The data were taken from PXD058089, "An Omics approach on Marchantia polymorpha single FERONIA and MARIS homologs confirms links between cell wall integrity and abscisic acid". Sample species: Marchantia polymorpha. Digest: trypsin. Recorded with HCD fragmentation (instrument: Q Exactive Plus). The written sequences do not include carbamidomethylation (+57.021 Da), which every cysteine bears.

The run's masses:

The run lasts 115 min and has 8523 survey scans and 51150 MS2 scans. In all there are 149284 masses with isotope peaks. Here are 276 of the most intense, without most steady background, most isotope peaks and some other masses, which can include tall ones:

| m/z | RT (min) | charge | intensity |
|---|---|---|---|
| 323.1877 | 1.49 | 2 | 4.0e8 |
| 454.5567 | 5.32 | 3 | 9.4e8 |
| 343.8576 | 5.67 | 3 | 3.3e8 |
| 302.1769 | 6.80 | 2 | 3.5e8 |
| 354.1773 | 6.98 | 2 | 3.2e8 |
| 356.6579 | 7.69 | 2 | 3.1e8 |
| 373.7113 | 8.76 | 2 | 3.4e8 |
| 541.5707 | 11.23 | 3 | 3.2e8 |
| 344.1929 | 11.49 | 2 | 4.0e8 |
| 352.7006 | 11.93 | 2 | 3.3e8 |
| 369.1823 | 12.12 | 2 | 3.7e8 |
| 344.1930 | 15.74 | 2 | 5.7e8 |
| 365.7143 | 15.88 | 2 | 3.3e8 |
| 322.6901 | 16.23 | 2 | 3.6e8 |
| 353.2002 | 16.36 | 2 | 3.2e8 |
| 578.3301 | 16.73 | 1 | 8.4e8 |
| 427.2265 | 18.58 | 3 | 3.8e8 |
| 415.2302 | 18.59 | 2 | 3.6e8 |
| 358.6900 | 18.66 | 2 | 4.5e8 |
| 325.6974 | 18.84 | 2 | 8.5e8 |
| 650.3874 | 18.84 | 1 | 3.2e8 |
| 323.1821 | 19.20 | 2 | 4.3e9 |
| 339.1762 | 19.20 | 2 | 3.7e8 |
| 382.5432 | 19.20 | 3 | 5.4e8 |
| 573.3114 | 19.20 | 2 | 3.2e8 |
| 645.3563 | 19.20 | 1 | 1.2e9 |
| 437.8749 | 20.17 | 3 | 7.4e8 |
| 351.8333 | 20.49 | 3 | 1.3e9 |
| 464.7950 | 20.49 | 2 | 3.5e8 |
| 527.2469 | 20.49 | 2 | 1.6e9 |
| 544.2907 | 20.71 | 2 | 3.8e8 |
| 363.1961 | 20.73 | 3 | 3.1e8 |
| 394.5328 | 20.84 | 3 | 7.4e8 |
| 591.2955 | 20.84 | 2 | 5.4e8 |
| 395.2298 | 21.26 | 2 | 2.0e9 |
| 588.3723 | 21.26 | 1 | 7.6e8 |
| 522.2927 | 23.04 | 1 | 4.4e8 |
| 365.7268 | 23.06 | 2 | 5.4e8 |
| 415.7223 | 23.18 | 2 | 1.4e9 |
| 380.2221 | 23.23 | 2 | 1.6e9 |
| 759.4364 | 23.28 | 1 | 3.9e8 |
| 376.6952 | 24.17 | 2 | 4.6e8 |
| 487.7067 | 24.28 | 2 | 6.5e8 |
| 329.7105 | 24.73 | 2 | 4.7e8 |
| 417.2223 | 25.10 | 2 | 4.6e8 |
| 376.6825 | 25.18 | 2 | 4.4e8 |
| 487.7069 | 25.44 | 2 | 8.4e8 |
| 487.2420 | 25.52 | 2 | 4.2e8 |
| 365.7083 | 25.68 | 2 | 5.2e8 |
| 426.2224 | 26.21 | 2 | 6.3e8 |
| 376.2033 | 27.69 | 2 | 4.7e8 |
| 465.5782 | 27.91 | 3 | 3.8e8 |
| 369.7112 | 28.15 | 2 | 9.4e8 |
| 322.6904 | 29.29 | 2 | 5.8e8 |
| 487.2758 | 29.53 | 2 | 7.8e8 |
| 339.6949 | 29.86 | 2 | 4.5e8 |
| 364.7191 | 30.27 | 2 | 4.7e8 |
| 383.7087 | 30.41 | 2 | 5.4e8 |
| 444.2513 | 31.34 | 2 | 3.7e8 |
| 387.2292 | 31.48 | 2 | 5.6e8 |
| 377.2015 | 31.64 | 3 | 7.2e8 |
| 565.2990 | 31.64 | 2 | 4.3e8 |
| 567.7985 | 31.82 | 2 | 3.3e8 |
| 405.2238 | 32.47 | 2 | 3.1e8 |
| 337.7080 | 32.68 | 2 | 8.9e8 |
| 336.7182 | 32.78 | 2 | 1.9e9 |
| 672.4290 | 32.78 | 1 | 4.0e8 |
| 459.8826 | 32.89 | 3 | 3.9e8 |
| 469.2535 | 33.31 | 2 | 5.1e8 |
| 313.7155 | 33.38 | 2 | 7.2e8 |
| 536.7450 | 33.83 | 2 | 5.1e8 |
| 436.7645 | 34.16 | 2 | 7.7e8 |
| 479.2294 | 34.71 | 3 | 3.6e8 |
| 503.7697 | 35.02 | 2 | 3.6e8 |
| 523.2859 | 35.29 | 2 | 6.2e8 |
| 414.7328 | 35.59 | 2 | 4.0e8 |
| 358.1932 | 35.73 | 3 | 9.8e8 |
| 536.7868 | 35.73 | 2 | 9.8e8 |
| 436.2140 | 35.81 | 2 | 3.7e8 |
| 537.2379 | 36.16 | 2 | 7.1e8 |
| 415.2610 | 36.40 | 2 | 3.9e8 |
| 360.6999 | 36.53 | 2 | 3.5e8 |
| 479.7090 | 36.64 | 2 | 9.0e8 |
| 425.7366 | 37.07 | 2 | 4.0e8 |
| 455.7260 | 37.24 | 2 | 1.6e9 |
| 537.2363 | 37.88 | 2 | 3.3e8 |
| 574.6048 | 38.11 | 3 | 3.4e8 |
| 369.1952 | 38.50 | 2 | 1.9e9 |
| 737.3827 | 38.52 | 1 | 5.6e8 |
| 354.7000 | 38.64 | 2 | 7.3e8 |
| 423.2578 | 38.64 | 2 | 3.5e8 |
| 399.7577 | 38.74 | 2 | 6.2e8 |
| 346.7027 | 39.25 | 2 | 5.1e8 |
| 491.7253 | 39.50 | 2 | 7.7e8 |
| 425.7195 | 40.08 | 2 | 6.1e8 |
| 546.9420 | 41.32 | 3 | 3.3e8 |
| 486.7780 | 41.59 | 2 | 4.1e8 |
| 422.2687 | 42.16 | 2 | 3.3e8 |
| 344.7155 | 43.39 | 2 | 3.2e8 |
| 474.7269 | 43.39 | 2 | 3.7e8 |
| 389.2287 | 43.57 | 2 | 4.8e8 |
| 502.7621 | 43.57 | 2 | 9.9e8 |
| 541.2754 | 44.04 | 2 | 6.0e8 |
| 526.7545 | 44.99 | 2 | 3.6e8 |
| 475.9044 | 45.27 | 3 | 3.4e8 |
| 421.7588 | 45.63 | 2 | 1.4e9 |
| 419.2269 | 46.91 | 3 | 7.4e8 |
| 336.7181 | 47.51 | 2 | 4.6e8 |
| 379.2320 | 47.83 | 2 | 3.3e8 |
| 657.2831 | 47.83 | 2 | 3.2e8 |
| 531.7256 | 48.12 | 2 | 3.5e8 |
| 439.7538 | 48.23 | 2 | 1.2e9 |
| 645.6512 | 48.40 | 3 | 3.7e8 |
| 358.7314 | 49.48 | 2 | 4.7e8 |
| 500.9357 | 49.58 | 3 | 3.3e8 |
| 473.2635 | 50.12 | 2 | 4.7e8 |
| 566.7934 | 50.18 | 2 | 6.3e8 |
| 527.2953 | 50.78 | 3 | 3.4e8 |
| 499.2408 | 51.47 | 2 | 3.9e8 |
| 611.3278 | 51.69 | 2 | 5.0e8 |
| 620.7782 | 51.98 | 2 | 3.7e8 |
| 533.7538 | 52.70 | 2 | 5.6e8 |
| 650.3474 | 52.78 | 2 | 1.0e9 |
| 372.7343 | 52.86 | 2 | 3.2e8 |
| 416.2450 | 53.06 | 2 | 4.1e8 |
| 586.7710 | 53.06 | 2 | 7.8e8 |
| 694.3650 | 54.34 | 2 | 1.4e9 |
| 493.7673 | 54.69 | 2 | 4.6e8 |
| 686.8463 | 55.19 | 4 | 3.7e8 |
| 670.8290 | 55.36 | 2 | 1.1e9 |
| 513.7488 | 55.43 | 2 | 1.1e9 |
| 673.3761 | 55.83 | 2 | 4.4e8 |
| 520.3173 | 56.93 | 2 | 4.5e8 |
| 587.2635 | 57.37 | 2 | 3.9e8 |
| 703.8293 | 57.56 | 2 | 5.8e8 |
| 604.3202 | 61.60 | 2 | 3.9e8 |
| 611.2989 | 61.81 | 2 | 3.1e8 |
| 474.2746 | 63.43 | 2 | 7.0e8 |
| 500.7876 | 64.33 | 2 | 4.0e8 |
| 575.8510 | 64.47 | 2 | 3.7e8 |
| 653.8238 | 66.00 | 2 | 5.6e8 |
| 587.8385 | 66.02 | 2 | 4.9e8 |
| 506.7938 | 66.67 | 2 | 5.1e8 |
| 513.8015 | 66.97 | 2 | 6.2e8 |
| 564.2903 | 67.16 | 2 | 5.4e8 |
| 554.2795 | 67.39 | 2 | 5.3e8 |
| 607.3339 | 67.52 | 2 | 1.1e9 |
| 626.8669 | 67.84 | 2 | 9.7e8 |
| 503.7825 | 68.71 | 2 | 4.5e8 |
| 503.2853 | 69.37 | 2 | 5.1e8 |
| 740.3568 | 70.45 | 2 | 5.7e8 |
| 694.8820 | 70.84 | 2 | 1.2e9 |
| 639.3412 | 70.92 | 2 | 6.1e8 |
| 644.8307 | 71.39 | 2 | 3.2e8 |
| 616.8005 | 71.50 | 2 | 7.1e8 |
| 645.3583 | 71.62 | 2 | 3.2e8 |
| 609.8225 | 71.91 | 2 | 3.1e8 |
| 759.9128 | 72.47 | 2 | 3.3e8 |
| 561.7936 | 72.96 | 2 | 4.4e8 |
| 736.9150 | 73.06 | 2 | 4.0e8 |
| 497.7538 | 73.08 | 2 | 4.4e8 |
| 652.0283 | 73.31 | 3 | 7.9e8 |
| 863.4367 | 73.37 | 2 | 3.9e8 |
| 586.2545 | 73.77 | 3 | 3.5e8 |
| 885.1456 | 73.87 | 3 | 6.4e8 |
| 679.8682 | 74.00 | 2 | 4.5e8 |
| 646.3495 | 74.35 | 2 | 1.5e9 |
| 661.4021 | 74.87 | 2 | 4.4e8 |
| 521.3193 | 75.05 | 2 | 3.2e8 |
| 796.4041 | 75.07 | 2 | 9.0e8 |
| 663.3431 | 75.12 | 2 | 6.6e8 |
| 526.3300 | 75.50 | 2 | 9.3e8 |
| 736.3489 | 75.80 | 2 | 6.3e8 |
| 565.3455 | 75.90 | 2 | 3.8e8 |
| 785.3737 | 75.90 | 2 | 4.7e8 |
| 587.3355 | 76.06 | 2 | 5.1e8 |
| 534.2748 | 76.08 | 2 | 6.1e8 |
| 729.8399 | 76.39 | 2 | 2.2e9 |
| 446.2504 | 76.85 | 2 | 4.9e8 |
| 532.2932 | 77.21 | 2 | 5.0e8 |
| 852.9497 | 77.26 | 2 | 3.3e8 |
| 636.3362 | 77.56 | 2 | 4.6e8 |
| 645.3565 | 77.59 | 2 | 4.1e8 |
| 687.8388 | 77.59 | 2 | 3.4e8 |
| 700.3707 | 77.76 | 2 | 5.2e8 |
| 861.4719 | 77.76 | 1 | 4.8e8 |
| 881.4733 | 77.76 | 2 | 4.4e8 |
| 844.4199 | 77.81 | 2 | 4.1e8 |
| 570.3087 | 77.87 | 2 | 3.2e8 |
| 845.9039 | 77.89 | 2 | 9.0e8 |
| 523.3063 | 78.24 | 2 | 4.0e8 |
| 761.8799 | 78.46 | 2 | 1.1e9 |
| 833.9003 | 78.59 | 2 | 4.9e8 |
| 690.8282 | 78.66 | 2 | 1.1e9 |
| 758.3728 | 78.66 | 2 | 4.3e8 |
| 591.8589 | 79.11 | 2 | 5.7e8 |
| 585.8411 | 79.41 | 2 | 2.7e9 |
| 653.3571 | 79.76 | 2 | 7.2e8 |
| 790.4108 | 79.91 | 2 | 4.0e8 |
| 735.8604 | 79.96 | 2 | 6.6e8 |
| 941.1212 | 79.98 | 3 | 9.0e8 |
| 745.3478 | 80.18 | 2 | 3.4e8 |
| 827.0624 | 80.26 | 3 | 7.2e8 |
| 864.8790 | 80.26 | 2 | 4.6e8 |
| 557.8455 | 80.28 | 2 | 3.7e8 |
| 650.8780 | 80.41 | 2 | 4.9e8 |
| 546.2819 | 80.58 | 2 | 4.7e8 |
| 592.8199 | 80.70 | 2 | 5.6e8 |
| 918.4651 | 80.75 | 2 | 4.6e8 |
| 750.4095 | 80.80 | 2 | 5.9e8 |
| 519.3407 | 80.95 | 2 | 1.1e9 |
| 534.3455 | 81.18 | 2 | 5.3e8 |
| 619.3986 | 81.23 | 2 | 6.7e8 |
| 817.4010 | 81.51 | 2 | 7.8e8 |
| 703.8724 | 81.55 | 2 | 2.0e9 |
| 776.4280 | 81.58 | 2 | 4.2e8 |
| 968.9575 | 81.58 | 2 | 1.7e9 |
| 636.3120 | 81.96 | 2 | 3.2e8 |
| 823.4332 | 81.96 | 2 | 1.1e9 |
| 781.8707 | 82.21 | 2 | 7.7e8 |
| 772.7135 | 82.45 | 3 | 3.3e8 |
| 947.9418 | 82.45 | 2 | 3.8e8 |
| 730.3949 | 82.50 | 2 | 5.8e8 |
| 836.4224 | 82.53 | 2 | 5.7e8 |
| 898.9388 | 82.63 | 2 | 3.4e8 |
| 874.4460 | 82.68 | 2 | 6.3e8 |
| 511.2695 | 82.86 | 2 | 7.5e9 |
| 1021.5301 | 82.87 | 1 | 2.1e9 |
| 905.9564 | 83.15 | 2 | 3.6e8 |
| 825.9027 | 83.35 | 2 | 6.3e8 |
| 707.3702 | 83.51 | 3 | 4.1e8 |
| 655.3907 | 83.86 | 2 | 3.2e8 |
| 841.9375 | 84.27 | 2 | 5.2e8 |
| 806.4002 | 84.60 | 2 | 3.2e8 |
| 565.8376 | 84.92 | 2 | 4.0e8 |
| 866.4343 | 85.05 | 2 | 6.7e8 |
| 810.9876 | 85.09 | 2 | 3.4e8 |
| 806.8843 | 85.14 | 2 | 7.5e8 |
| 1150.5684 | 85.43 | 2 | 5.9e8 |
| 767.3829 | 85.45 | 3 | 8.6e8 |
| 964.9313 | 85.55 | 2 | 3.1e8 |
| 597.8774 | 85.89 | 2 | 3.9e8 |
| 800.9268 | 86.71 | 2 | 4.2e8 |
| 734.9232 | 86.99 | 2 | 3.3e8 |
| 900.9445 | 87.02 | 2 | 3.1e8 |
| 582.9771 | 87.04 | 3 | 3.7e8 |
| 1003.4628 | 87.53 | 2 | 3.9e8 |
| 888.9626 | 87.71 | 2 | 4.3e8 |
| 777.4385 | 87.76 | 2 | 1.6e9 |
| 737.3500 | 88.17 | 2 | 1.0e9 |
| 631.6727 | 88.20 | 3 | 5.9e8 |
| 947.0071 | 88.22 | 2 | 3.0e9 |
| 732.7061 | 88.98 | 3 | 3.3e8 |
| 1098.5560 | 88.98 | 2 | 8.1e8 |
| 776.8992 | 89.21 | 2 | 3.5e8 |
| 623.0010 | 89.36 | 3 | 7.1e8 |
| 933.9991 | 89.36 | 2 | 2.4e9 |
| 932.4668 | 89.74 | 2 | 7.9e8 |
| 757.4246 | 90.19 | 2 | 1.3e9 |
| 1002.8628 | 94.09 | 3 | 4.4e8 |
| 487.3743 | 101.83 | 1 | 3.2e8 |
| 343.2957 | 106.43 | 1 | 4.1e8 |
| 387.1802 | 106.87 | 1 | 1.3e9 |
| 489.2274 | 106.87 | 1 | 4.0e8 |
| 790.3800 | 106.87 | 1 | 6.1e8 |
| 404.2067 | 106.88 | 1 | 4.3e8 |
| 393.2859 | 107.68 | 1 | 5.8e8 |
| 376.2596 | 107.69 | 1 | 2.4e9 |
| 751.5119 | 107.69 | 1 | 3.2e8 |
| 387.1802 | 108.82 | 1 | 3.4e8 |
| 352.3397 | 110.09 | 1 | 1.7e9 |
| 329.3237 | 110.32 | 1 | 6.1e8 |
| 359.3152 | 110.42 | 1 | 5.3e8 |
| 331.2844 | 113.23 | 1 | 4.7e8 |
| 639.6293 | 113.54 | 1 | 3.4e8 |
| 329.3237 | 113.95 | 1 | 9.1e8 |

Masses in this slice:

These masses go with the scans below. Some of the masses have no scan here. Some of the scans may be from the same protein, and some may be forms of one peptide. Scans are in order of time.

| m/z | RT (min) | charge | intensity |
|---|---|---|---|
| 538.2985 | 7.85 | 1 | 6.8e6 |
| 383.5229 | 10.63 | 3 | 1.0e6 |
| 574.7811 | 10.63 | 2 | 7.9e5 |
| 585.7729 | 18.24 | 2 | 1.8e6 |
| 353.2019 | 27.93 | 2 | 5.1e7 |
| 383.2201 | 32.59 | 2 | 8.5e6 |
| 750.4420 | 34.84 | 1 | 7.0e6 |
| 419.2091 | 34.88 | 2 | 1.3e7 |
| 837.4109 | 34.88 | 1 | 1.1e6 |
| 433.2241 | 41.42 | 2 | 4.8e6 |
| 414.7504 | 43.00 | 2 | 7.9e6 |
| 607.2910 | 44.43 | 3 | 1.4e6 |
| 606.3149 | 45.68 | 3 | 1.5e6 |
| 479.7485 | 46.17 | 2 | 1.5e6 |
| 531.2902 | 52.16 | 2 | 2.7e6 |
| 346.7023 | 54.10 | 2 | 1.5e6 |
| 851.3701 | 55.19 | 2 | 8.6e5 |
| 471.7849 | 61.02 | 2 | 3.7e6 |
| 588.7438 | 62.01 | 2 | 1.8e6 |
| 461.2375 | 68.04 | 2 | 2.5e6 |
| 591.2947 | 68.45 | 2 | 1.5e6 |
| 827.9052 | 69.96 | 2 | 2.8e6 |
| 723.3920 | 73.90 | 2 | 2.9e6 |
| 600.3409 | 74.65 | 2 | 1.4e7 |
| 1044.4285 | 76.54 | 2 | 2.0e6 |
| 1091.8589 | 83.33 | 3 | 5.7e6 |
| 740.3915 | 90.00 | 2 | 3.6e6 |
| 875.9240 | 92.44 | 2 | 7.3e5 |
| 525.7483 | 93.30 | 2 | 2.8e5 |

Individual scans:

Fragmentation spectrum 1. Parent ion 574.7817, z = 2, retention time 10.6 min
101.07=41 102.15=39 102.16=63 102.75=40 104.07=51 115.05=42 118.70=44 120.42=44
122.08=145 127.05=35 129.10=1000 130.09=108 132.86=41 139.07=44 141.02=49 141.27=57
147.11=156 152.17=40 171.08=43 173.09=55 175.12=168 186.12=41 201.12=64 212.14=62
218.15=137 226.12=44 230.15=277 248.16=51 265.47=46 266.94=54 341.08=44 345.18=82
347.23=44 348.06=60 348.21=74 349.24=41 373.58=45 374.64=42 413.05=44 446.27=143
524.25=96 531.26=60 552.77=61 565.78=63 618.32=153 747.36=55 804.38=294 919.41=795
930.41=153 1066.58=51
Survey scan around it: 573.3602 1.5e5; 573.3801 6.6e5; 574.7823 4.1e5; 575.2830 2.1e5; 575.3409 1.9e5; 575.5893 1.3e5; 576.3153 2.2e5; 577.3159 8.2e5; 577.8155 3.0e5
What each peak is:
175.12: y1
212.14: b2-H2O
230.15: b2
345.18: b3
446.27: y4
524.25: y10 2+
618.32: y6
747.36: y7
804.38: y8
919.41: y9
Sequence: TKDGEGDIASR
Certainty: very high
Source protein: Uncharacterized protein (AXG93_1862s1210, A0A176W837)

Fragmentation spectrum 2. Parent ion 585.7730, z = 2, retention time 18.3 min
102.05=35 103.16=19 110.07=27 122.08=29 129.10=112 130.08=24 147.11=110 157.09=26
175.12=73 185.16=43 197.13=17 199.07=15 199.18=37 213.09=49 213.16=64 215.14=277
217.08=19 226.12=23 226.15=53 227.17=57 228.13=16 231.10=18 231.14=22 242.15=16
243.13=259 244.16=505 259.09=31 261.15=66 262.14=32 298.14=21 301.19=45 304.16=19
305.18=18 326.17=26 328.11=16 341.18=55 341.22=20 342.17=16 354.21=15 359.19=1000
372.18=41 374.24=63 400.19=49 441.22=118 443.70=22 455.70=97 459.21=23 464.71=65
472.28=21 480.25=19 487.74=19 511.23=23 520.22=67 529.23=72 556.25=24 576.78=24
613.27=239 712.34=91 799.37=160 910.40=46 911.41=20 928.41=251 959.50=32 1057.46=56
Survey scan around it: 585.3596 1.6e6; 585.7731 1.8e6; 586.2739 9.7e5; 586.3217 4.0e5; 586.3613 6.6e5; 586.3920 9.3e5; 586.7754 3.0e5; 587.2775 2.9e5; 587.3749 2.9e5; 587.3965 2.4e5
What each peak is:
102.05: imm(E)
110.07: imm(H)
129.10: int. VG-CO
157.09: int. VG
175.12: y1
199.07: int. ES-H2O
215.14: a2
217.08: int. ES
231.10: int. EE-CO
243.13: b2
259.09: int. EE
304.16: y2
372.18: b3
400.19: y7 2+
441.22: y3
455.70: y8-H2O 2+
459.21: b4
464.71: y8 2+
520.22: y9-H2O 2+
529.23: y9 2+
556.25: y4
613.27: y5
712.34: y6
799.37: y7
910.40: y8-H2O
928.41: y8
1057.46: y9
Sequence: LEESVGDHER
Certainty: very high
Source protein: Crooked neck protein (Mp_6g08750, A0AAF6BQ02)

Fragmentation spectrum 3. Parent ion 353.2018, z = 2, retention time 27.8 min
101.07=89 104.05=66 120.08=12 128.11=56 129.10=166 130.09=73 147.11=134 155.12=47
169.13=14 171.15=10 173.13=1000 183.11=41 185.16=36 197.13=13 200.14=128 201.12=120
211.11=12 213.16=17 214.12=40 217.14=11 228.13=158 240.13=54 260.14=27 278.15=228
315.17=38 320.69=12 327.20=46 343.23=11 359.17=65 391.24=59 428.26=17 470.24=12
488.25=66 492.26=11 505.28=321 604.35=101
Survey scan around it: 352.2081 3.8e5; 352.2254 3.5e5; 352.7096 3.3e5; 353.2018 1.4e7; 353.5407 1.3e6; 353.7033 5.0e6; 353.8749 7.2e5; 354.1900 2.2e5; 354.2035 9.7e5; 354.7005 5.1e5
What each peak is:
104.05: imm(M)
129.10: y1-H2O
130.09: y1-NH3
147.11: y1
173.13: a2
183.11: b2-H2O
201.12: b2
214.12: int. VGG
228.13: int. GGL
240.13: b3-H2O
260.14: y2-H2O
278.15: y2
315.17: b4
327.20: int. VGGL
359.17: int. GGLM
391.24: y3
488.25: y5-NH3
505.28: y5
604.35: y6
Sequence: TVGGLMK
Certainty: very high
Source protein: Uncharacterized protein (AXG93_1860s1230, A0A176VEI6)

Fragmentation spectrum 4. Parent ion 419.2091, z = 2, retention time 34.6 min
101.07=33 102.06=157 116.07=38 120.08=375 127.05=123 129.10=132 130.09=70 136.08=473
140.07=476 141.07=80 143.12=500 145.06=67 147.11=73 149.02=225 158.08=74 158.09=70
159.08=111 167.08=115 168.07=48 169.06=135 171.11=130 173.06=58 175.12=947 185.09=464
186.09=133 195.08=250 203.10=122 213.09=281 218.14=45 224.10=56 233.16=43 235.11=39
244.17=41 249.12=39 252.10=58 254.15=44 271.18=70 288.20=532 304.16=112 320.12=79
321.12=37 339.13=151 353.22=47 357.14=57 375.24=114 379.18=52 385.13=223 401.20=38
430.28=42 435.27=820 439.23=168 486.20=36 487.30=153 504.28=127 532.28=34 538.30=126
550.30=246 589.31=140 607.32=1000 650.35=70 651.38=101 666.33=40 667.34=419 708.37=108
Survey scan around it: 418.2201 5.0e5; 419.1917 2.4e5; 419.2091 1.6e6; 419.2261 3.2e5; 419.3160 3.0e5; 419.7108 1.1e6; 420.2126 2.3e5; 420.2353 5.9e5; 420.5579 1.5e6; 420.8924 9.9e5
What each peak is:
102.06: a1
120.08: imm(F)
141.07: int. TG-H2O
145.06: int. GD-CO
158.09: y1-NH3
159.08: int. TG
173.06: int. GD
175.12: y1
203.10: a2
213.09: b2-H2O
271.18: y2-NH3
288.20: y2
304.16: y5 2+
320.12: int. GDF
385.13: b4-H2O
435.27: y3
532.28: y4-H2O
550.30: y4
589.31: y5-H2O
607.32: y5
708.37: y6
Sequence: ETGDFIR
Certainty: very high
Source protein: Uncharacterized protein (AXG93_1860s1230, A0A176VEI6)

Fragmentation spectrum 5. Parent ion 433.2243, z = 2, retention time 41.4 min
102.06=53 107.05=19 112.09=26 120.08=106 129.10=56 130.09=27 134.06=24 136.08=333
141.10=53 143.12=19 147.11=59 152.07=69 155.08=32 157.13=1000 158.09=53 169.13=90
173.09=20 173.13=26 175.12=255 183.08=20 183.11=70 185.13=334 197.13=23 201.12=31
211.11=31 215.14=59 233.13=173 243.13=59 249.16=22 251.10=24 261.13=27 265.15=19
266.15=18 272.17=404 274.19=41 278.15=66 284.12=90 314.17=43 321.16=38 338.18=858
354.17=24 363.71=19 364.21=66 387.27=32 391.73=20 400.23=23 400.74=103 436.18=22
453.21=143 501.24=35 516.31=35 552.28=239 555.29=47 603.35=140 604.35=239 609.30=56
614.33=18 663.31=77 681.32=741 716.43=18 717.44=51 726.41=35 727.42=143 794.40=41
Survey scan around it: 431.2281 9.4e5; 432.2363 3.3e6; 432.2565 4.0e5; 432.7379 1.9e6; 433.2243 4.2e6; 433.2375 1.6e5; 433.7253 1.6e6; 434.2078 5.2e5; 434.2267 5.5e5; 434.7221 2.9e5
What each peak is:
102.06: imm(E)
112.09: imm(R-NH3)
136.08: imm(Y)
157.13: a2
158.09: y1-NH3
175.12: y1
185.13: b2
215.14: int. LE-CO
243.13: int. LE
314.17: b3
321.16: y2-NH3
338.18: y2
436.18: y3-NH3
453.21: y3
552.28: y4
663.31: y5-H2O
681.32: y5
794.40: y6
Sequence: ALEVDYR
Certainty: very high
Source protein: Crooked neck protein (Mp_6g08750, A0AAF6BQ02)

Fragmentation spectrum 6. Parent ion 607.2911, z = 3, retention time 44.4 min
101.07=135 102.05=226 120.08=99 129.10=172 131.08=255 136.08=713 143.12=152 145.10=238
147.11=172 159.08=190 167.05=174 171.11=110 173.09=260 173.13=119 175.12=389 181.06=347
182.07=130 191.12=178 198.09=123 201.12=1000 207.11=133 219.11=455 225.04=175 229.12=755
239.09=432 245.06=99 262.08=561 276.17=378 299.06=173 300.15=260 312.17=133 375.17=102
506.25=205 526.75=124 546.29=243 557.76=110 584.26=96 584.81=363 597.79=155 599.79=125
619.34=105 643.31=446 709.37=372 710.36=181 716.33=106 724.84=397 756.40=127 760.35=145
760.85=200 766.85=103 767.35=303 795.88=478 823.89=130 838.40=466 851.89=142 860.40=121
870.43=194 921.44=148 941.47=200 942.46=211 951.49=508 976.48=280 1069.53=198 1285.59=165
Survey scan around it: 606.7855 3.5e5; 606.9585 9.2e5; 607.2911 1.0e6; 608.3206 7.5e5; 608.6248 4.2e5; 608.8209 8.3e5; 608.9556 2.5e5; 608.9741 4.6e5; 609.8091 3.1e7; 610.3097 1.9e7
What each peak is:
101.07: imm(Q)
102.05: imm(E)
136.08: imm(Y)
175.12: y1
201.12: a2
229.12: b2
276.17: y2
300.15: b3
506.25: y4
526.75: y9-NH3 2+
599.79: y10 2+
619.34: y5
643.31: y11 2+
716.33: y12-NH3 2+
724.84: y12 2+
756.40: y6
760.35: y13 2+
760.85: y13 2+ iso1
795.88: y14 2+
851.89: y15-NH3 2+
860.40: y15 2+
870.43: y7
941.47: y8
1069.53: y9
1285.59: y11
Sequence: VEAAYSEQANHLTETR at M+1
Certainty: very high
Source protein: Uncharacterized protein (AXG93_1862s1210, A0A176W837)

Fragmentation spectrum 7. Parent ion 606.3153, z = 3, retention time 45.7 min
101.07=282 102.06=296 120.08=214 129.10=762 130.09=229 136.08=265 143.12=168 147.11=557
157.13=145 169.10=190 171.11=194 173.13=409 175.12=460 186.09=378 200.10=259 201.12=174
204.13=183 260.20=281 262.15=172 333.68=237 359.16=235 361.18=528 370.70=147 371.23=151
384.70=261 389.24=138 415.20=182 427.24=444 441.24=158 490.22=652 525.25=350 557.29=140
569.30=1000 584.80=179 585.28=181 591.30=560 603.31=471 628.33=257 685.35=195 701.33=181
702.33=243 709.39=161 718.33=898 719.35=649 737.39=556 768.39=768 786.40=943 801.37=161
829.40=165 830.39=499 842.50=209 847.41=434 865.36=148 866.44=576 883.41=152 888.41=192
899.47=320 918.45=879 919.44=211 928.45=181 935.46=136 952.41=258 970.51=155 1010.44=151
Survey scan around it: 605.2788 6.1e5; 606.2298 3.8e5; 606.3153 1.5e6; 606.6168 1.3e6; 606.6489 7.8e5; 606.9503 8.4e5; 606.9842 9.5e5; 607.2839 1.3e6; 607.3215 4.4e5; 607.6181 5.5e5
What each peak is:
101.07: imm(Q)
102.06: imm(E)
129.10: y1-H2O
130.09: y1-NH3
147.11: y1
200.10: int. AAG
260.20: y2
371.23: y3-H2O
384.70: b8-H2O 2+
389.24: y3
415.20: y7-H2O 2+
441.24: b9-H2O 2+
557.29: b5
591.30: y5
628.33: b6
685.35: b7
702.33: y6-NH3
719.35: y6
768.39: b8-H2O
786.40: b8
829.40: y7-H2O
830.39: y7-NH3
847.41: y7
899.47: b9
918.45: y8
970.51: b10
Sequence: KVEEAAGTIAQQSDEIK
Certainty: very high
Source protein: Uncharacterized protein (AXG93_1862s1210, A0A176W837)
Probable second peptide in the scan: SDRPLPAESM[Oxidation]DLEGER, 3+, precursor 606.62. Ions: y1 175.12, b3 359.16, y3 361.18, y4 490.22, b5 569.30, y5 603.31, y6 718.33, b7 737.39, b8 866.44, y8 952.41

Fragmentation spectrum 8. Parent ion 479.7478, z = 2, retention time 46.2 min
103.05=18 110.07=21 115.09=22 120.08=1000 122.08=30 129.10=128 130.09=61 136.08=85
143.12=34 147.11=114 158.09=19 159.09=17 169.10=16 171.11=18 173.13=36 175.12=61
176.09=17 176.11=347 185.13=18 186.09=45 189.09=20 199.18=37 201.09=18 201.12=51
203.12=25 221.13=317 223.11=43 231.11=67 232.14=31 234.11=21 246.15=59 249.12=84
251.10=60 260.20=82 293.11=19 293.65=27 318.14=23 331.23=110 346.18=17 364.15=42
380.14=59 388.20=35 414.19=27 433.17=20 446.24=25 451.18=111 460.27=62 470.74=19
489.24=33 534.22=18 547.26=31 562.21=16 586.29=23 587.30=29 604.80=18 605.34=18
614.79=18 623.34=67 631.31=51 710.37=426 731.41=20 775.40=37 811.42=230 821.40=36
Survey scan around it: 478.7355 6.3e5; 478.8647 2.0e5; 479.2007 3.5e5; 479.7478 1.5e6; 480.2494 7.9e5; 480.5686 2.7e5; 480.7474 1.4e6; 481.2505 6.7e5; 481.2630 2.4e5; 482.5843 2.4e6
What each peak is:
120.08: imm(F)
129.10: y1-H2O
130.09: y1-NH3
136.08: imm(Y)
147.11: y1
185.13: int. AL
189.09: int. TS
201.09: int. EA
221.13: a2
223.11: int. SY-CO
231.11: b2-H2O
249.12: b2
251.10: int. SY
260.20: y2
293.11: int. YE
318.14: b3-H2O
331.23: y3
364.15: int. YEA
380.14: int. SYE
451.18: int. SYEA
460.27: y4
470.74: precursor-H2O 2+
623.34: y5
710.37: y6
811.42: y7
Sequence: FTSYEALK
Certainty: very high
Source protein: 5-amino-6-(5-phosphoribosylamino)uracil reductase (AXG93_1774s1330, A0A176W314)

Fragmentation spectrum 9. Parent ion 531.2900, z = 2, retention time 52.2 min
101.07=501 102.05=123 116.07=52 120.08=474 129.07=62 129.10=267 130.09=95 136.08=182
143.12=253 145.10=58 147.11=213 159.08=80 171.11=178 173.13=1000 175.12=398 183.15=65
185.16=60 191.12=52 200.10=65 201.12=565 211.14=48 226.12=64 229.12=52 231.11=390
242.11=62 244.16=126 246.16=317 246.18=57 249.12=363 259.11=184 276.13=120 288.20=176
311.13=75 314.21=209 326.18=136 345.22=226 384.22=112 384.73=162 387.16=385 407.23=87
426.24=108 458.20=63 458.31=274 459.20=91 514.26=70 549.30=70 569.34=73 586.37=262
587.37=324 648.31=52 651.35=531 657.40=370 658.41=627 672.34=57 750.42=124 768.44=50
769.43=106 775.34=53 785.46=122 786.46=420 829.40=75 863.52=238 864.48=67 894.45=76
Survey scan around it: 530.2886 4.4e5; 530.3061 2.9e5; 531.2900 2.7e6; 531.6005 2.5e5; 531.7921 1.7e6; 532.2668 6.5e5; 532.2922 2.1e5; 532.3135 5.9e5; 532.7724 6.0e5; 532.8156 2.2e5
What each peak is:
101.07: imm(Q)
102.05: a1
120.08: imm(F)
175.12: y1
246.16: y2
249.12: a2
259.11: b2-H2O
345.22: y3
387.16: b3-H2O
458.20: b4-H2O
458.31: y4
569.34: y5-NH3
586.37: y5
657.40: y6
768.44: y7-NH3
785.46: y7
Sequence: EFQAQLVAR
Certainty: very high
Source protein: 5-amino-6-(5-phosphoribosylamino)uracil reductase (AXG93_1774s1330, A0A176W314)

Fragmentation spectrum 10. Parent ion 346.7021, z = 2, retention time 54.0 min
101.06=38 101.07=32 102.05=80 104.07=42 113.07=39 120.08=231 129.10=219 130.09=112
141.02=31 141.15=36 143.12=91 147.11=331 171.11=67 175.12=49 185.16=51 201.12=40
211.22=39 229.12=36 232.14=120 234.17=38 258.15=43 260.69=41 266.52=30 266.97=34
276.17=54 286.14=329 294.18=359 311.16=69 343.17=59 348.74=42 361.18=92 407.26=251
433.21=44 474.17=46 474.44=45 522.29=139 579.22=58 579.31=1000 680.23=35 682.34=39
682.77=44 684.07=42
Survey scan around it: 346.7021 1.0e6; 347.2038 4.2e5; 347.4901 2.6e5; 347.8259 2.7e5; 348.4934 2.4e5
What each peak is: no assignments
Sequence: no reliable match

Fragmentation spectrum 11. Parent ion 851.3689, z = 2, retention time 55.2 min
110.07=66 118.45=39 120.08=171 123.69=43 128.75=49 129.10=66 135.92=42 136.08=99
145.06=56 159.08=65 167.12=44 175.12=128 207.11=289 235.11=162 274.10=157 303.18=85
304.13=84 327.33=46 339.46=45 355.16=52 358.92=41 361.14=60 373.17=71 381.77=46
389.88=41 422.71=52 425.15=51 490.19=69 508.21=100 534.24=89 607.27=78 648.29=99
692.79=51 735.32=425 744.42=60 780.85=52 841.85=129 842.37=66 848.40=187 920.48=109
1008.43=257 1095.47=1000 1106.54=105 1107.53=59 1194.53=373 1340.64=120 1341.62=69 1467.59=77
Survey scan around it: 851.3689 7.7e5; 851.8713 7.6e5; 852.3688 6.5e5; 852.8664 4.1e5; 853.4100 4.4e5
What each peak is:
120.08: imm(F)
145.06: int. SG
175.12: y1
207.11: a2
235.11: b2
274.10: int. SGE
303.18: y2
304.13: b3-H2O
361.14: int. SSGE
373.17: int. SGEV
490.19: b5-H2O
508.21: b5
534.24: y4
607.27: b6
648.29: y5
735.32: y6
842.37: precursor-H2O 2+
848.40: y7
1008.43: y8
1095.47: y9
1194.53: y10
Sequence: FSSGEVSCLSNCAQR
Certainty: very high
Source protein: Mitochondrial import inner membrane translocase subunit (Mp_3g04200, A0AAF6AXB0)

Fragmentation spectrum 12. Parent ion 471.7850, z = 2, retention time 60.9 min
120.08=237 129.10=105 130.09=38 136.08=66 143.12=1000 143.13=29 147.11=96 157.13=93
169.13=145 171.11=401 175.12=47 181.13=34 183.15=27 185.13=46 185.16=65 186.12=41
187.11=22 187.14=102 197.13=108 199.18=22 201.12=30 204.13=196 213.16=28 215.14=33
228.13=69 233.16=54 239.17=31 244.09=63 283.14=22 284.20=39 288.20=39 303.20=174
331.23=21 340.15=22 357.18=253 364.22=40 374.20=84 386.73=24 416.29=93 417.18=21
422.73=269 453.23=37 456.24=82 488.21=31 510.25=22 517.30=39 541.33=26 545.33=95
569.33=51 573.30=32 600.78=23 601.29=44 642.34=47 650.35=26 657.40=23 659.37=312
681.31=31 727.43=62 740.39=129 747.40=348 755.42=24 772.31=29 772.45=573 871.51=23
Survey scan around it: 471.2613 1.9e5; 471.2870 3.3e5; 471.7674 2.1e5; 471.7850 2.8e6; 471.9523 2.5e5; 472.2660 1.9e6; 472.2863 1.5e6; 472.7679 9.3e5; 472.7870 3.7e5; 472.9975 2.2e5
What each peak is:
129.10: y1-H2O
130.09: y1-NH3
143.12: a2
147.11: y1
171.11: b2
185.16: int. VL-CO
186.12: y2-H2O
187.11: y2-NH3
204.13: y2
213.16: int. VL
228.13: int. LN
244.09: int. NE
284.20: b3
303.20: y3
357.18: int. LNE
386.73: y7 2+
416.29: y4
456.24: int. VLNE
510.25: b5-NH3
545.33: y5
642.34: y6-NH3
659.37: y6
755.42: y7-NH3
772.45: y7
871.51: y8
Sequence: AVLNELVGK
Certainty: very high
Source protein: Mitochondrial import inner membrane translocase subunit (Mp_3g04200, A0AAF6AXB0)

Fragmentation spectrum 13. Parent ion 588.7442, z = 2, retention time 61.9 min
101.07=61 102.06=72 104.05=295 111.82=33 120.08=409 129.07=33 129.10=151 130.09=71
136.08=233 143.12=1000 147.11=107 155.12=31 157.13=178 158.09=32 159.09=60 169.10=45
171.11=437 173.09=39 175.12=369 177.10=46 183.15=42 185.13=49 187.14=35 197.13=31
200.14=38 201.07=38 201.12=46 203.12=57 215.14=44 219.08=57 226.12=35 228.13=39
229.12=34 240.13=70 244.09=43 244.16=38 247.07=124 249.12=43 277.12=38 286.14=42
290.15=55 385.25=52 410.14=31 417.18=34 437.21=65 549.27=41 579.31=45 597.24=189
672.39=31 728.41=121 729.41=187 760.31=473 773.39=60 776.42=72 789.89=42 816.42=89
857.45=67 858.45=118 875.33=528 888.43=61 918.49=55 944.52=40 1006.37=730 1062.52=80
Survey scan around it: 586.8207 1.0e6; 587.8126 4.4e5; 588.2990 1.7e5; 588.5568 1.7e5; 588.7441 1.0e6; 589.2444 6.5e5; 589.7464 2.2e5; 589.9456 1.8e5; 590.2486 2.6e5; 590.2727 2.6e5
What each peak is:
104.05: imm(M)
120.08: imm(F)
136.08: imm(Y)
143.12: a2
158.09: y1-NH3
171.11: b2
175.12: y1
219.08: int. MD-CO
247.07: int. MD
290.15: y2
410.14: int. MDY
417.18: b4
437.21: y3
597.24: y4
760.31: y5
875.33: y6
1006.37: y7
Sequence: AVMDYCFDR
Certainty: very high
Source protein: 5-amino-6-(5-phosphoribosylamino)uracil reductase (AXG93_1774s1330, A0A176W314)

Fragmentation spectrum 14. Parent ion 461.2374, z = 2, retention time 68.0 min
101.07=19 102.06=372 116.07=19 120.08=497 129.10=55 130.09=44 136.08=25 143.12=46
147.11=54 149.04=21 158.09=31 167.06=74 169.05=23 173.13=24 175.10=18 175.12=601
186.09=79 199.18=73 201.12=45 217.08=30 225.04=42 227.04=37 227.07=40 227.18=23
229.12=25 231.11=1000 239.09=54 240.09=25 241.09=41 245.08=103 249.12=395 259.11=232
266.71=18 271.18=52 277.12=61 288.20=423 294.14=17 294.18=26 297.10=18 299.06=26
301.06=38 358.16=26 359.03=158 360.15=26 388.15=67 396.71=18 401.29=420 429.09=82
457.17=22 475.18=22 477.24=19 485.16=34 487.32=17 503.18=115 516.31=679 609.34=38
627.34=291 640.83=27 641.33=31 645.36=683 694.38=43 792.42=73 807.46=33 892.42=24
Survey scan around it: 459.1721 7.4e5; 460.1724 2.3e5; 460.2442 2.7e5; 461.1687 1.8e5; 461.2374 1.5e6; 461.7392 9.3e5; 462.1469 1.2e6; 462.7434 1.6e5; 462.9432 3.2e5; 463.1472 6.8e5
What each peak is:
102.06: a1
120.08: imm(F)
158.09: y1-NH3
175.12: y1
199.18: int. LI-CO
201.12: int. DL-CO
217.08: int. ED-CO
227.07: int. ED-H2O
227.18: int. LI
229.12: int. DL
245.08: int. ED
249.12: a2
259.11: b2-H2O
271.18: y2-NH3
277.12: b2
288.20: y2
358.16: int. EDL
388.15: b3-H2O
396.71: y6 2+
401.29: y3
503.18: b4-H2O
516.31: y4
627.34: y5-H2O
645.36: y5
792.42: y6
Sequence: EFEDLIR
Certainty: very high
Source protein: Crooked neck protein (Mp_6g08750, A0AAF6BQ02)

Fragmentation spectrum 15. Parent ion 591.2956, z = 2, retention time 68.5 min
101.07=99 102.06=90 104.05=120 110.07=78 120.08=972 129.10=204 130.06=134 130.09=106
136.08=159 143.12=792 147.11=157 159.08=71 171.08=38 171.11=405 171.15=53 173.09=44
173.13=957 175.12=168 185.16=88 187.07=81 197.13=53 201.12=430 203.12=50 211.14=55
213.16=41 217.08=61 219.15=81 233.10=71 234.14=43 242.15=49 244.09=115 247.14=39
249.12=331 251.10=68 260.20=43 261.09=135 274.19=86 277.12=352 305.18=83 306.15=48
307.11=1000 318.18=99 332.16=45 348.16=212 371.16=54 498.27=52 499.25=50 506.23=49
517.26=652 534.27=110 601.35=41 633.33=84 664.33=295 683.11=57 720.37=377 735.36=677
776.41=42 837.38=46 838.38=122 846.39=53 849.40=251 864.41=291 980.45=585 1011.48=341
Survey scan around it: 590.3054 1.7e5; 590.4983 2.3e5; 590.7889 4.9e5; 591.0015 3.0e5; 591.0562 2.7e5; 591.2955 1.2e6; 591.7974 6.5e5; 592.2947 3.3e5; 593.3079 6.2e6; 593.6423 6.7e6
What each peak is:
102.06: imm(E)
120.08: imm(F)
129.10: y1-H2O
130.09: y1-NH3
143.12: a2
147.11: y1
159.08: int. AS
171.11: b2
187.07: int. DA
234.14: y2
249.12: int. FE-CO
277.12: int. FE
305.18: y3
318.18: b3
348.16: int. FEA
371.16: int. PDAS
499.25: y5-H2O
517.26: y5
664.33: y6
735.36: y7
846.39: y8-H2O
864.41: y8
1011.48: y9
Sequence: AVFEAFPDASK
Certainty: very high
Source protein: Uncharacterized protein (AXG93_1862s1210, A0A176W837)

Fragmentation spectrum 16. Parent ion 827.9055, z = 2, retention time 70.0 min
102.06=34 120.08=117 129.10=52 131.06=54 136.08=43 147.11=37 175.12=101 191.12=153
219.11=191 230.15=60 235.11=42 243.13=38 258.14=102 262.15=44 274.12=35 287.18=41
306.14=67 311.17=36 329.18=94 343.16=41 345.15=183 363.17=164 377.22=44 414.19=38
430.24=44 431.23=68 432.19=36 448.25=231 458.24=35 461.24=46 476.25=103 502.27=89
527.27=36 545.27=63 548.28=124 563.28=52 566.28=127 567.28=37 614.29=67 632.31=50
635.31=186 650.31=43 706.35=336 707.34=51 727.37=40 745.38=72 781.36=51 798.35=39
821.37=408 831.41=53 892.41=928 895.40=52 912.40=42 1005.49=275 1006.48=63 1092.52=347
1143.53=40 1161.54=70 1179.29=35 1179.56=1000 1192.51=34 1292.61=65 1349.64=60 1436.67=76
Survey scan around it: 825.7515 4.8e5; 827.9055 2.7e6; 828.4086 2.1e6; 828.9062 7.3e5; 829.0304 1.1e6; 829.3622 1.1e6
What each peak is:
120.08: imm(F)
175.12: y1
191.12: a2
219.11: b2
235.11: int. FS
258.14: int. SGI
262.15: y2
306.14: b3
345.15: b4-H2O
363.17: b4
448.25: a5
458.24: b5-H2O
461.24: y4
476.25: b5
545.27: b6-H2O
548.28: y5
563.28: b6
632.31: b7-H2O
635.31: y6
650.31: b7
706.35: y7
745.38: b8-H2O
821.37: y8
892.41: y9
1005.49: y10
1092.52: y11
1161.54: y12-H2O
1179.56: y12
Sequence: AFSGISSIADASSAQSR
Certainty: very high
Source protein: CCB4 (Mp_1g18930, A0AAF6ARQ5)

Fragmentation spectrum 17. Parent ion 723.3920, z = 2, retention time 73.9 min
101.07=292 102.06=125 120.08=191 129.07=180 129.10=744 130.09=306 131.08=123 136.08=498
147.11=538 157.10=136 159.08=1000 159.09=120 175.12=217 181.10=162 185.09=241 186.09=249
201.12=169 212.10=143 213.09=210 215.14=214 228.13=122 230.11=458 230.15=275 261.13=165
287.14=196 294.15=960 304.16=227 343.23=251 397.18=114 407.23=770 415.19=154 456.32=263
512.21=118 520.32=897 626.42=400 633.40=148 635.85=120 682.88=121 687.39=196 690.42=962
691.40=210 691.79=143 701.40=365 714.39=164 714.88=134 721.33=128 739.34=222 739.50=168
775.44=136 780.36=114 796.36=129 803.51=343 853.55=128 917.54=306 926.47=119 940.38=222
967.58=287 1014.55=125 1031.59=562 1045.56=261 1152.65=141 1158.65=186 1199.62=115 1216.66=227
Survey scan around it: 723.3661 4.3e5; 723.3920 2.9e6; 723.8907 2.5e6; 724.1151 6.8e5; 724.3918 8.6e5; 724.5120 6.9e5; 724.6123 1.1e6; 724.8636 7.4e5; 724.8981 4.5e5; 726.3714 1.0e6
What each peak is:
101.07: imm(Q)
129.07: int. GA
129.10: y1-H2O
130.09: y1-NH3
131.08: a2
147.11: y1
159.08: b2
186.09: int. GQ
212.10: b3-H2O
228.13: int. NL
230.11: b3
230.15: y2-CH4SO
261.13: int. LM[Oxidation]
287.14: b4
294.15: y2
343.23: y3-CH4SO
397.18: b5-H2O
407.23: y3
415.19: b5
456.32: y4-CH4SO
512.21: b6-NH3
520.32: y4
626.42: y6-CH4SO
633.40: y5
635.85: y12-NH3 2+
690.42: y6
714.39: precursor-H2O 2+
714.88: precursor-NH3 2+
739.34: b8-NH3
739.50: y7-CH4SO
796.36: b9-NH3
803.51: y7
853.55: y8-CH4SO
917.54: y8
926.47: b10
1014.55: y9-NH3
1031.59: y9
1216.66: y11
Sequence: TGAGQNNLGILLM[Oxidation]K
Certainty: very high
Source protein: 5-amino-6-(5-phosphoribosylamino)uracil reductase (AXG93_1774s1330, A0A176W314)

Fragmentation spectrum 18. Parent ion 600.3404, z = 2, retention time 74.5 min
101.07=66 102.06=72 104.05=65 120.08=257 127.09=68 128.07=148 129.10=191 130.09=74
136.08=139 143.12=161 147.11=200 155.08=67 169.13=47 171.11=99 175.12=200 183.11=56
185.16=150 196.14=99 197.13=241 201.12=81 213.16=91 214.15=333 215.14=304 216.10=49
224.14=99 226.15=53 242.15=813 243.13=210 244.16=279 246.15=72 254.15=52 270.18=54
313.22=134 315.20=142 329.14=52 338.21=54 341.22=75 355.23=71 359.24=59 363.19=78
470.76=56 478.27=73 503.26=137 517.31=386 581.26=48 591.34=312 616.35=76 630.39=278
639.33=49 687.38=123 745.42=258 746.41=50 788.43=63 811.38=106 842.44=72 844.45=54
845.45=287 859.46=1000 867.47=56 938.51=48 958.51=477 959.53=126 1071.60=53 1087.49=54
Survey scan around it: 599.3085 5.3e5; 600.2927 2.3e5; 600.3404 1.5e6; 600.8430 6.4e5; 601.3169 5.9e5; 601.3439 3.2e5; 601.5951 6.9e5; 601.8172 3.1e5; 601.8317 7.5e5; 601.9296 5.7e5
What each peak is:
101.07: a1
104.05: imm(M)
129.10: y1-H2O
130.09: y1-NH3
147.11: y1
214.15: a2
224.14: b2-H2O
226.15: y2-H2O
242.15: b2
244.16: y2
315.20: y3
338.21: b3-NH3
355.23: b3
470.76: y10-H2O 2+
503.26: y5
591.34: precursor-H2O 2+
616.35: y6
687.38: y7
788.43: y8
845.45: y9
867.47: b9-H2O
938.51: b10-H2O
Sequence: QLLGTAIGMAPK
Certainty: high
Source protein: Crooked neck protein (Mp_6g08750, A0AAF6BQ02)

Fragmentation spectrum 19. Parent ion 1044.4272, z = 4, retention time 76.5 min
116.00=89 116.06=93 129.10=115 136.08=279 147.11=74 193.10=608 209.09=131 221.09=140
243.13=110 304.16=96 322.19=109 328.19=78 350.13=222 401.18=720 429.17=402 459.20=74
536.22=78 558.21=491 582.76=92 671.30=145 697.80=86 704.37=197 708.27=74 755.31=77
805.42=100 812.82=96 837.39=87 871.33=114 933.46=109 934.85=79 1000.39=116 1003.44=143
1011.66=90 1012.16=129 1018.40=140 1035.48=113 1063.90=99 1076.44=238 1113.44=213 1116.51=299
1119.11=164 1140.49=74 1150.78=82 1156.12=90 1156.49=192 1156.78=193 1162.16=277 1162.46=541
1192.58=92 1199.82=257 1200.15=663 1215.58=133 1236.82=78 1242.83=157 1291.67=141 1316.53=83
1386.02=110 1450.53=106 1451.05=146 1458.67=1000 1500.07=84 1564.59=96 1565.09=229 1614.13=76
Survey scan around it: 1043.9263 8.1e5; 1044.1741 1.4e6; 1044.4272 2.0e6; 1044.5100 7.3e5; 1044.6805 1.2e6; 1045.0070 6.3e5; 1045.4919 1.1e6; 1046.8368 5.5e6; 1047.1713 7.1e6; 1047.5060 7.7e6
What each peak is:
129.10: y1-H2O
136.08: imm(Y)
147.11: y1
209.09: b2-H2O
350.13: int. GYE
429.17: b4-H2O
558.21: b5-H2O
582.76: y9 2+
671.30: b6-H2O
697.80: y11 2+
755.31: y12 2+
812.82: y13 2+
934.85: y15 2+
1000.39: y24 3+
1011.66: y33 4+
1063.90: y17 2+
1076.44: y26 3+
1119.11: y27 3+
1156.49: b10-H2O
1199.82: y29 3+
1200.15: y29 3+ iso1
1242.83: b31 3+
1386.02: y22 2+
1450.53: y23 2+
1500.07: y24 2+
1564.59: y25 2+
1565.09: y25 2+ iso1
1614.13: y26 2+
Sequence: EPGYELEQVEVEEEEEKEEEDDDDDSDREETNWK at M+2
Certainty: high
Source protein: Uncharacterized protein (AXG93_1860s1230, A0A176VEI6)

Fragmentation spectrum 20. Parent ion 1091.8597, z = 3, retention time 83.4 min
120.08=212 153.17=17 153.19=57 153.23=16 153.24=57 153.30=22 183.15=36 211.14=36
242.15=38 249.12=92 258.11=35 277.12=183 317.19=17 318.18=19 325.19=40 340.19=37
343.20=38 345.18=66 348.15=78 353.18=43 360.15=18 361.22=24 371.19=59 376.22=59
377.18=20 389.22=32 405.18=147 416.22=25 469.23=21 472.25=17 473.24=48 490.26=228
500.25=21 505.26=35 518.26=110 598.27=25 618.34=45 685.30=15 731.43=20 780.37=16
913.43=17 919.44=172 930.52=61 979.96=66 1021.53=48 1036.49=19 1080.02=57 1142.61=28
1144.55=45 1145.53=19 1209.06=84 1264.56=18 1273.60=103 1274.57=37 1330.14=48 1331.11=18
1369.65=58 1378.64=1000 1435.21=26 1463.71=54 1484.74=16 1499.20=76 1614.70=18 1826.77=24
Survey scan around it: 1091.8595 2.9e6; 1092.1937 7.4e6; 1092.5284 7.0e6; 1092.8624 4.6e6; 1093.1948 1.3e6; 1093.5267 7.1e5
What each peak is:
120.08: imm(F)
183.15: int. LP-CO
211.14: int. LP
242.15: int. QI
249.12: a2
258.11: int. EAG
277.12: b2
340.19: int. PLE
348.15: b3
371.19: int. EAGL
376.22: y3
377.18: a4
405.18: b4
469.23: int. PLEE
490.26: a5
500.25: b5-H2O
505.26: y4
518.26: b5
598.27: int. PLEEE
618.34: y5
685.30: int. PLEEES
731.43: y6
930.52: y8
979.96: y17 2+
1080.02: y19 2+
1142.61: y10
1144.55: y20 2+
1209.06: y21 2+
1273.60: y22 2+
1330.14: y23 2+
1369.65: y24-H2O 2+
1435.21: y25 2+
1463.71: y26 2+
Sequence: FEAGLPLEEESISEEEGREPDAQILETQK
Certainty: very high
Source protein: Crooked neck protein (Mp_6g08750, A0AAF6BQ02)

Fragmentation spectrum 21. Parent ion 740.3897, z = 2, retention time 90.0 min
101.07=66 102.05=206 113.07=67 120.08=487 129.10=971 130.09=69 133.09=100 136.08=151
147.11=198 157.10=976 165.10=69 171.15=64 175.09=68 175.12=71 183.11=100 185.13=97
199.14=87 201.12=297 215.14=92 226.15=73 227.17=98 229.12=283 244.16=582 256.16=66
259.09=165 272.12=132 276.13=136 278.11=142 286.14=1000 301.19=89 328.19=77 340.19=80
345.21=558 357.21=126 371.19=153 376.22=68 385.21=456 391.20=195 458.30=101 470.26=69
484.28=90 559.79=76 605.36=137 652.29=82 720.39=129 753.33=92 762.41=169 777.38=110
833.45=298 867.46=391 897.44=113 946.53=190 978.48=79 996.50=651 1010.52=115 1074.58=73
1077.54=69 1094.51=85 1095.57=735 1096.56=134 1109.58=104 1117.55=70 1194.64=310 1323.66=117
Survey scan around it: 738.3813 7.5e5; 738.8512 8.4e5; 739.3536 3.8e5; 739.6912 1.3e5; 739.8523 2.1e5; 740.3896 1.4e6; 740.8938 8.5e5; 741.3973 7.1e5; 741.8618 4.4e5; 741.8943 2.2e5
What each peak is:
102.05: imm(E)
120.08: imm(F)
129.10: a2
130.09: y1-NH3
147.11: y1
157.10: b2
171.15: int. VV-CO
199.14: int. VV
201.12: int. VE-CO
215.14: int. LT
226.15: y2-H2O
229.12: int. VE
244.16: y2
286.14: b3
328.19: y3-NH3
345.21: y3
357.21: a4
385.21: b4
458.30: y4
484.28: b5
605.36: y5
720.39: y6
867.46: y7
978.48: y8-H2O
996.50: y8
1095.57: y9
1117.55: b10-H2O
1194.64: y10
Sequence: GVEVVEFDFLTPK
Certainty: very high
Source protein: 5-amino-6-(5-phosphoribosylamino)uracil reductase (AXG93_1774s1330, A0A176W314)

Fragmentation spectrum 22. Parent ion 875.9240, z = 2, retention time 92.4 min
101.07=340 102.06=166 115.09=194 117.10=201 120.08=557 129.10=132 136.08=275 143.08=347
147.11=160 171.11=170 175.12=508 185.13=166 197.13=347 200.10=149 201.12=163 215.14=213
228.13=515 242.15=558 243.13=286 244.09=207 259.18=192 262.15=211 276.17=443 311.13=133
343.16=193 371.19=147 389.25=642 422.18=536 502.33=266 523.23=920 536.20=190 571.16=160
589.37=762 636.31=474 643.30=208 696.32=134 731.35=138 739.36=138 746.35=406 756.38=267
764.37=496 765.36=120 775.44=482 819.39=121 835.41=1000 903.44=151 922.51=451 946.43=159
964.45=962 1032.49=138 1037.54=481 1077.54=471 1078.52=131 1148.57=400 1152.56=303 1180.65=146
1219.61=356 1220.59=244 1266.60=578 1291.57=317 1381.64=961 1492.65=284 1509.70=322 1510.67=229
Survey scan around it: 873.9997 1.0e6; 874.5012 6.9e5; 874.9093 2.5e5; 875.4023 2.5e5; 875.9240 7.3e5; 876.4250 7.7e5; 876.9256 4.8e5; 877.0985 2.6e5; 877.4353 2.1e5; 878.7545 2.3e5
What each peak is:
101.07: imm(Q)
115.09: a2
120.08: imm(F)
143.08: b2
175.12: y1
242.15: b3
276.17: y2
343.16: int. VQD
389.25: y3
502.33: y4
589.37: y5
746.35: y12-H2O 2+
775.44: y6
922.51: y7
1037.54: y8
1152.56: y9
1266.60: y10
1381.64: y11
1509.70: y12
Sequence: AAVQDNDDFWSLLTR
Certainty: very high
Source protein: CBS domain-containing protein (AXG93_2782s1040, A0A176WQX6)

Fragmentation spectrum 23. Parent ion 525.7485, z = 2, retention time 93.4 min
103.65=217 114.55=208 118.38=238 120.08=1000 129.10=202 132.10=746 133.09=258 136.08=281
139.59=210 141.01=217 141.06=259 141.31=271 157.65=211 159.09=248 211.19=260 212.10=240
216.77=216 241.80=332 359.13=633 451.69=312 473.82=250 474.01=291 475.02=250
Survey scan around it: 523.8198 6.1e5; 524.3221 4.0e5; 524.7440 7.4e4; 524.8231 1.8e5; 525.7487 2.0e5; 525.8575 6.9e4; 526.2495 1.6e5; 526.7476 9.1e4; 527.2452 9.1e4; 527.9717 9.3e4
What each peak is:
120.08: imm(F)
132.10: y1
159.09: imm(W)
359.13: b3
Sequence: WGDLFDNAL
Certainty: very low
Source protein: CBS domain-containing protein (AXG93_2782s1040, A0A176WQX6), if the peptide is right

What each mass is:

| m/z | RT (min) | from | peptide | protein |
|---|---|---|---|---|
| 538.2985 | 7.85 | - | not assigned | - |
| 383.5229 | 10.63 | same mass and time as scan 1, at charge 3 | TKDGEGDIASR | Uncharacterized protein (A0A176W837) |
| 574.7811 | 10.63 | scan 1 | TKDGEGDIASR | Uncharacterized protein (A0A176W837) |
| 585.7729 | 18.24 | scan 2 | LEESVGDHER | Crooked neck protein (A0AAF6BQ02) |
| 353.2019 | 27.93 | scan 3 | TVGGLMK | Uncharacterized protein (A0A176VEI6) |
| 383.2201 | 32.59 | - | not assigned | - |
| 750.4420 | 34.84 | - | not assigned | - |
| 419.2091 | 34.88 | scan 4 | ETGDFIR | Uncharacterized protein (A0A176VEI6) |
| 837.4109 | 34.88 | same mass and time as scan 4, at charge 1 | ETGDFIR | Uncharacterized protein (A0A176VEI6) |
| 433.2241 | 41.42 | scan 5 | ALEVDYR | Crooked neck protein (A0AAF6BQ02) |
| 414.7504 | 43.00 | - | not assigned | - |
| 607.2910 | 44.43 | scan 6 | VEAAYSEQANHLTETR at M+1 | Uncharacterized protein (A0A176W837) |
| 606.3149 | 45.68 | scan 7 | KVEEAAGTIAQQSDEIK | Uncharacterized protein (A0A176W837) |
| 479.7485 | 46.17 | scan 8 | FTSYEALK | 5-amino-6-(5-phosphoribosylamino)uracil reductase (A0A176W314) |
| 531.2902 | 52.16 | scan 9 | EFQAQLVAR | 5-amino-6-(5-phosphoribosylamino)uracil reductase (A0A176W314) |
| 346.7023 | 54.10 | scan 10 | not assigned | - |
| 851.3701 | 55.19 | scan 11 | FSSGEVSCLSNCAQR | Mitochondrial import inner membrane translocase subunit (A0AAF6AXB0) |
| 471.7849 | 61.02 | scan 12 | AVLNELVGK | Mitochondrial import inner membrane translocase subunit (A0AAF6AXB0) |
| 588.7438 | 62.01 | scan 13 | AVMDYCFDR | 5-amino-6-(5-phosphoribosylamino)uracil reductase (A0A176W314) |
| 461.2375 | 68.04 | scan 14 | EFEDLIR | Crooked neck protein (A0AAF6BQ02) |
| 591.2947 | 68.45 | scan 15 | AVFEAFPDASK | Uncharacterized protein (A0A176W837) |
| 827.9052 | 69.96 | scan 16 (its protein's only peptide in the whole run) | AFSGISSIADASSAQSR | CCB4 (A0AAF6ARQ5) (rests on one peptide) |
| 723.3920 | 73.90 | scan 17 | TGAGQNNLGILLM[Oxidation]K | 5-amino-6-(5-phosphoribosylamino)uracil reductase (A0A176W314) |
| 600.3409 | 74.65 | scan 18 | QLLGTAIGMAPK | Crooked neck protein (A0AAF6BQ02) |
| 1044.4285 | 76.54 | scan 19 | EPGYELEQVEVEEEEEKEEEDDDDDSDREETNWK at M+2 | Uncharacterized protein (A0A176VEI6) |
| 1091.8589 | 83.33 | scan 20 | FEAGLPLEEESISEEEGREPDAQILETQK | Crooked neck protein (A0AAF6BQ02) |
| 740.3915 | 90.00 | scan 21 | GVEVVEFDFLTPK | 5-amino-6-(5-phosphoribosylamino)uracil reductase (A0A176W314) |
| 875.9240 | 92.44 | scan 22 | AAVQDNDDFWSLLTR | CBS domain-containing protein (A0A176WQX6) |
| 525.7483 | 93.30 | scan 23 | WGDLFDNAL (only a guess) | CBS domain-containing protein (A0A176WQX6), if the peptide is right |

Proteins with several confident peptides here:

- Scans 1, 6, 7 and 15: 4 peptides of Uncharacterized protein (AXG93_1862s1210, A0A176W837). These scans cover residues 552-567, 1381-1391, 1768-1778 and 1972-1988 of its 3466 residues.
- Scans 2, 5, 14, 18 and 20: 5 peptides of Crooked neck protein (Mp_6g08750, A0AAF6BQ02). These scans cover residues 78-84, 116-122, 348-357, 442-453 and 566-594 of its 710 residues.
- Scans 3, 4 and 19: 3 peptides of Uncharacterized protein (AXG93_1860s1230, A0A176VEI6). These scans cover residues 104-110, 251-257 and 292-325 of its 540 residues.
- Scans 8, 9, 13, 17 and 21: 5 peptides of 5-amino-6-(5-phosphoribosylamino)uracil reductase (AXG93_1774s1330, A0A176W314). These scans cover residues 280-310, 517-524 and 550-563 of its 589 residues.
- Scans 11 and 12: 2 peptides of Mitochondrial import inner membrane translocase subunit (Mp_3g04200, A0AAF6AXB0). These scans cover residues 22-30 and 48-62 of its 79 residues.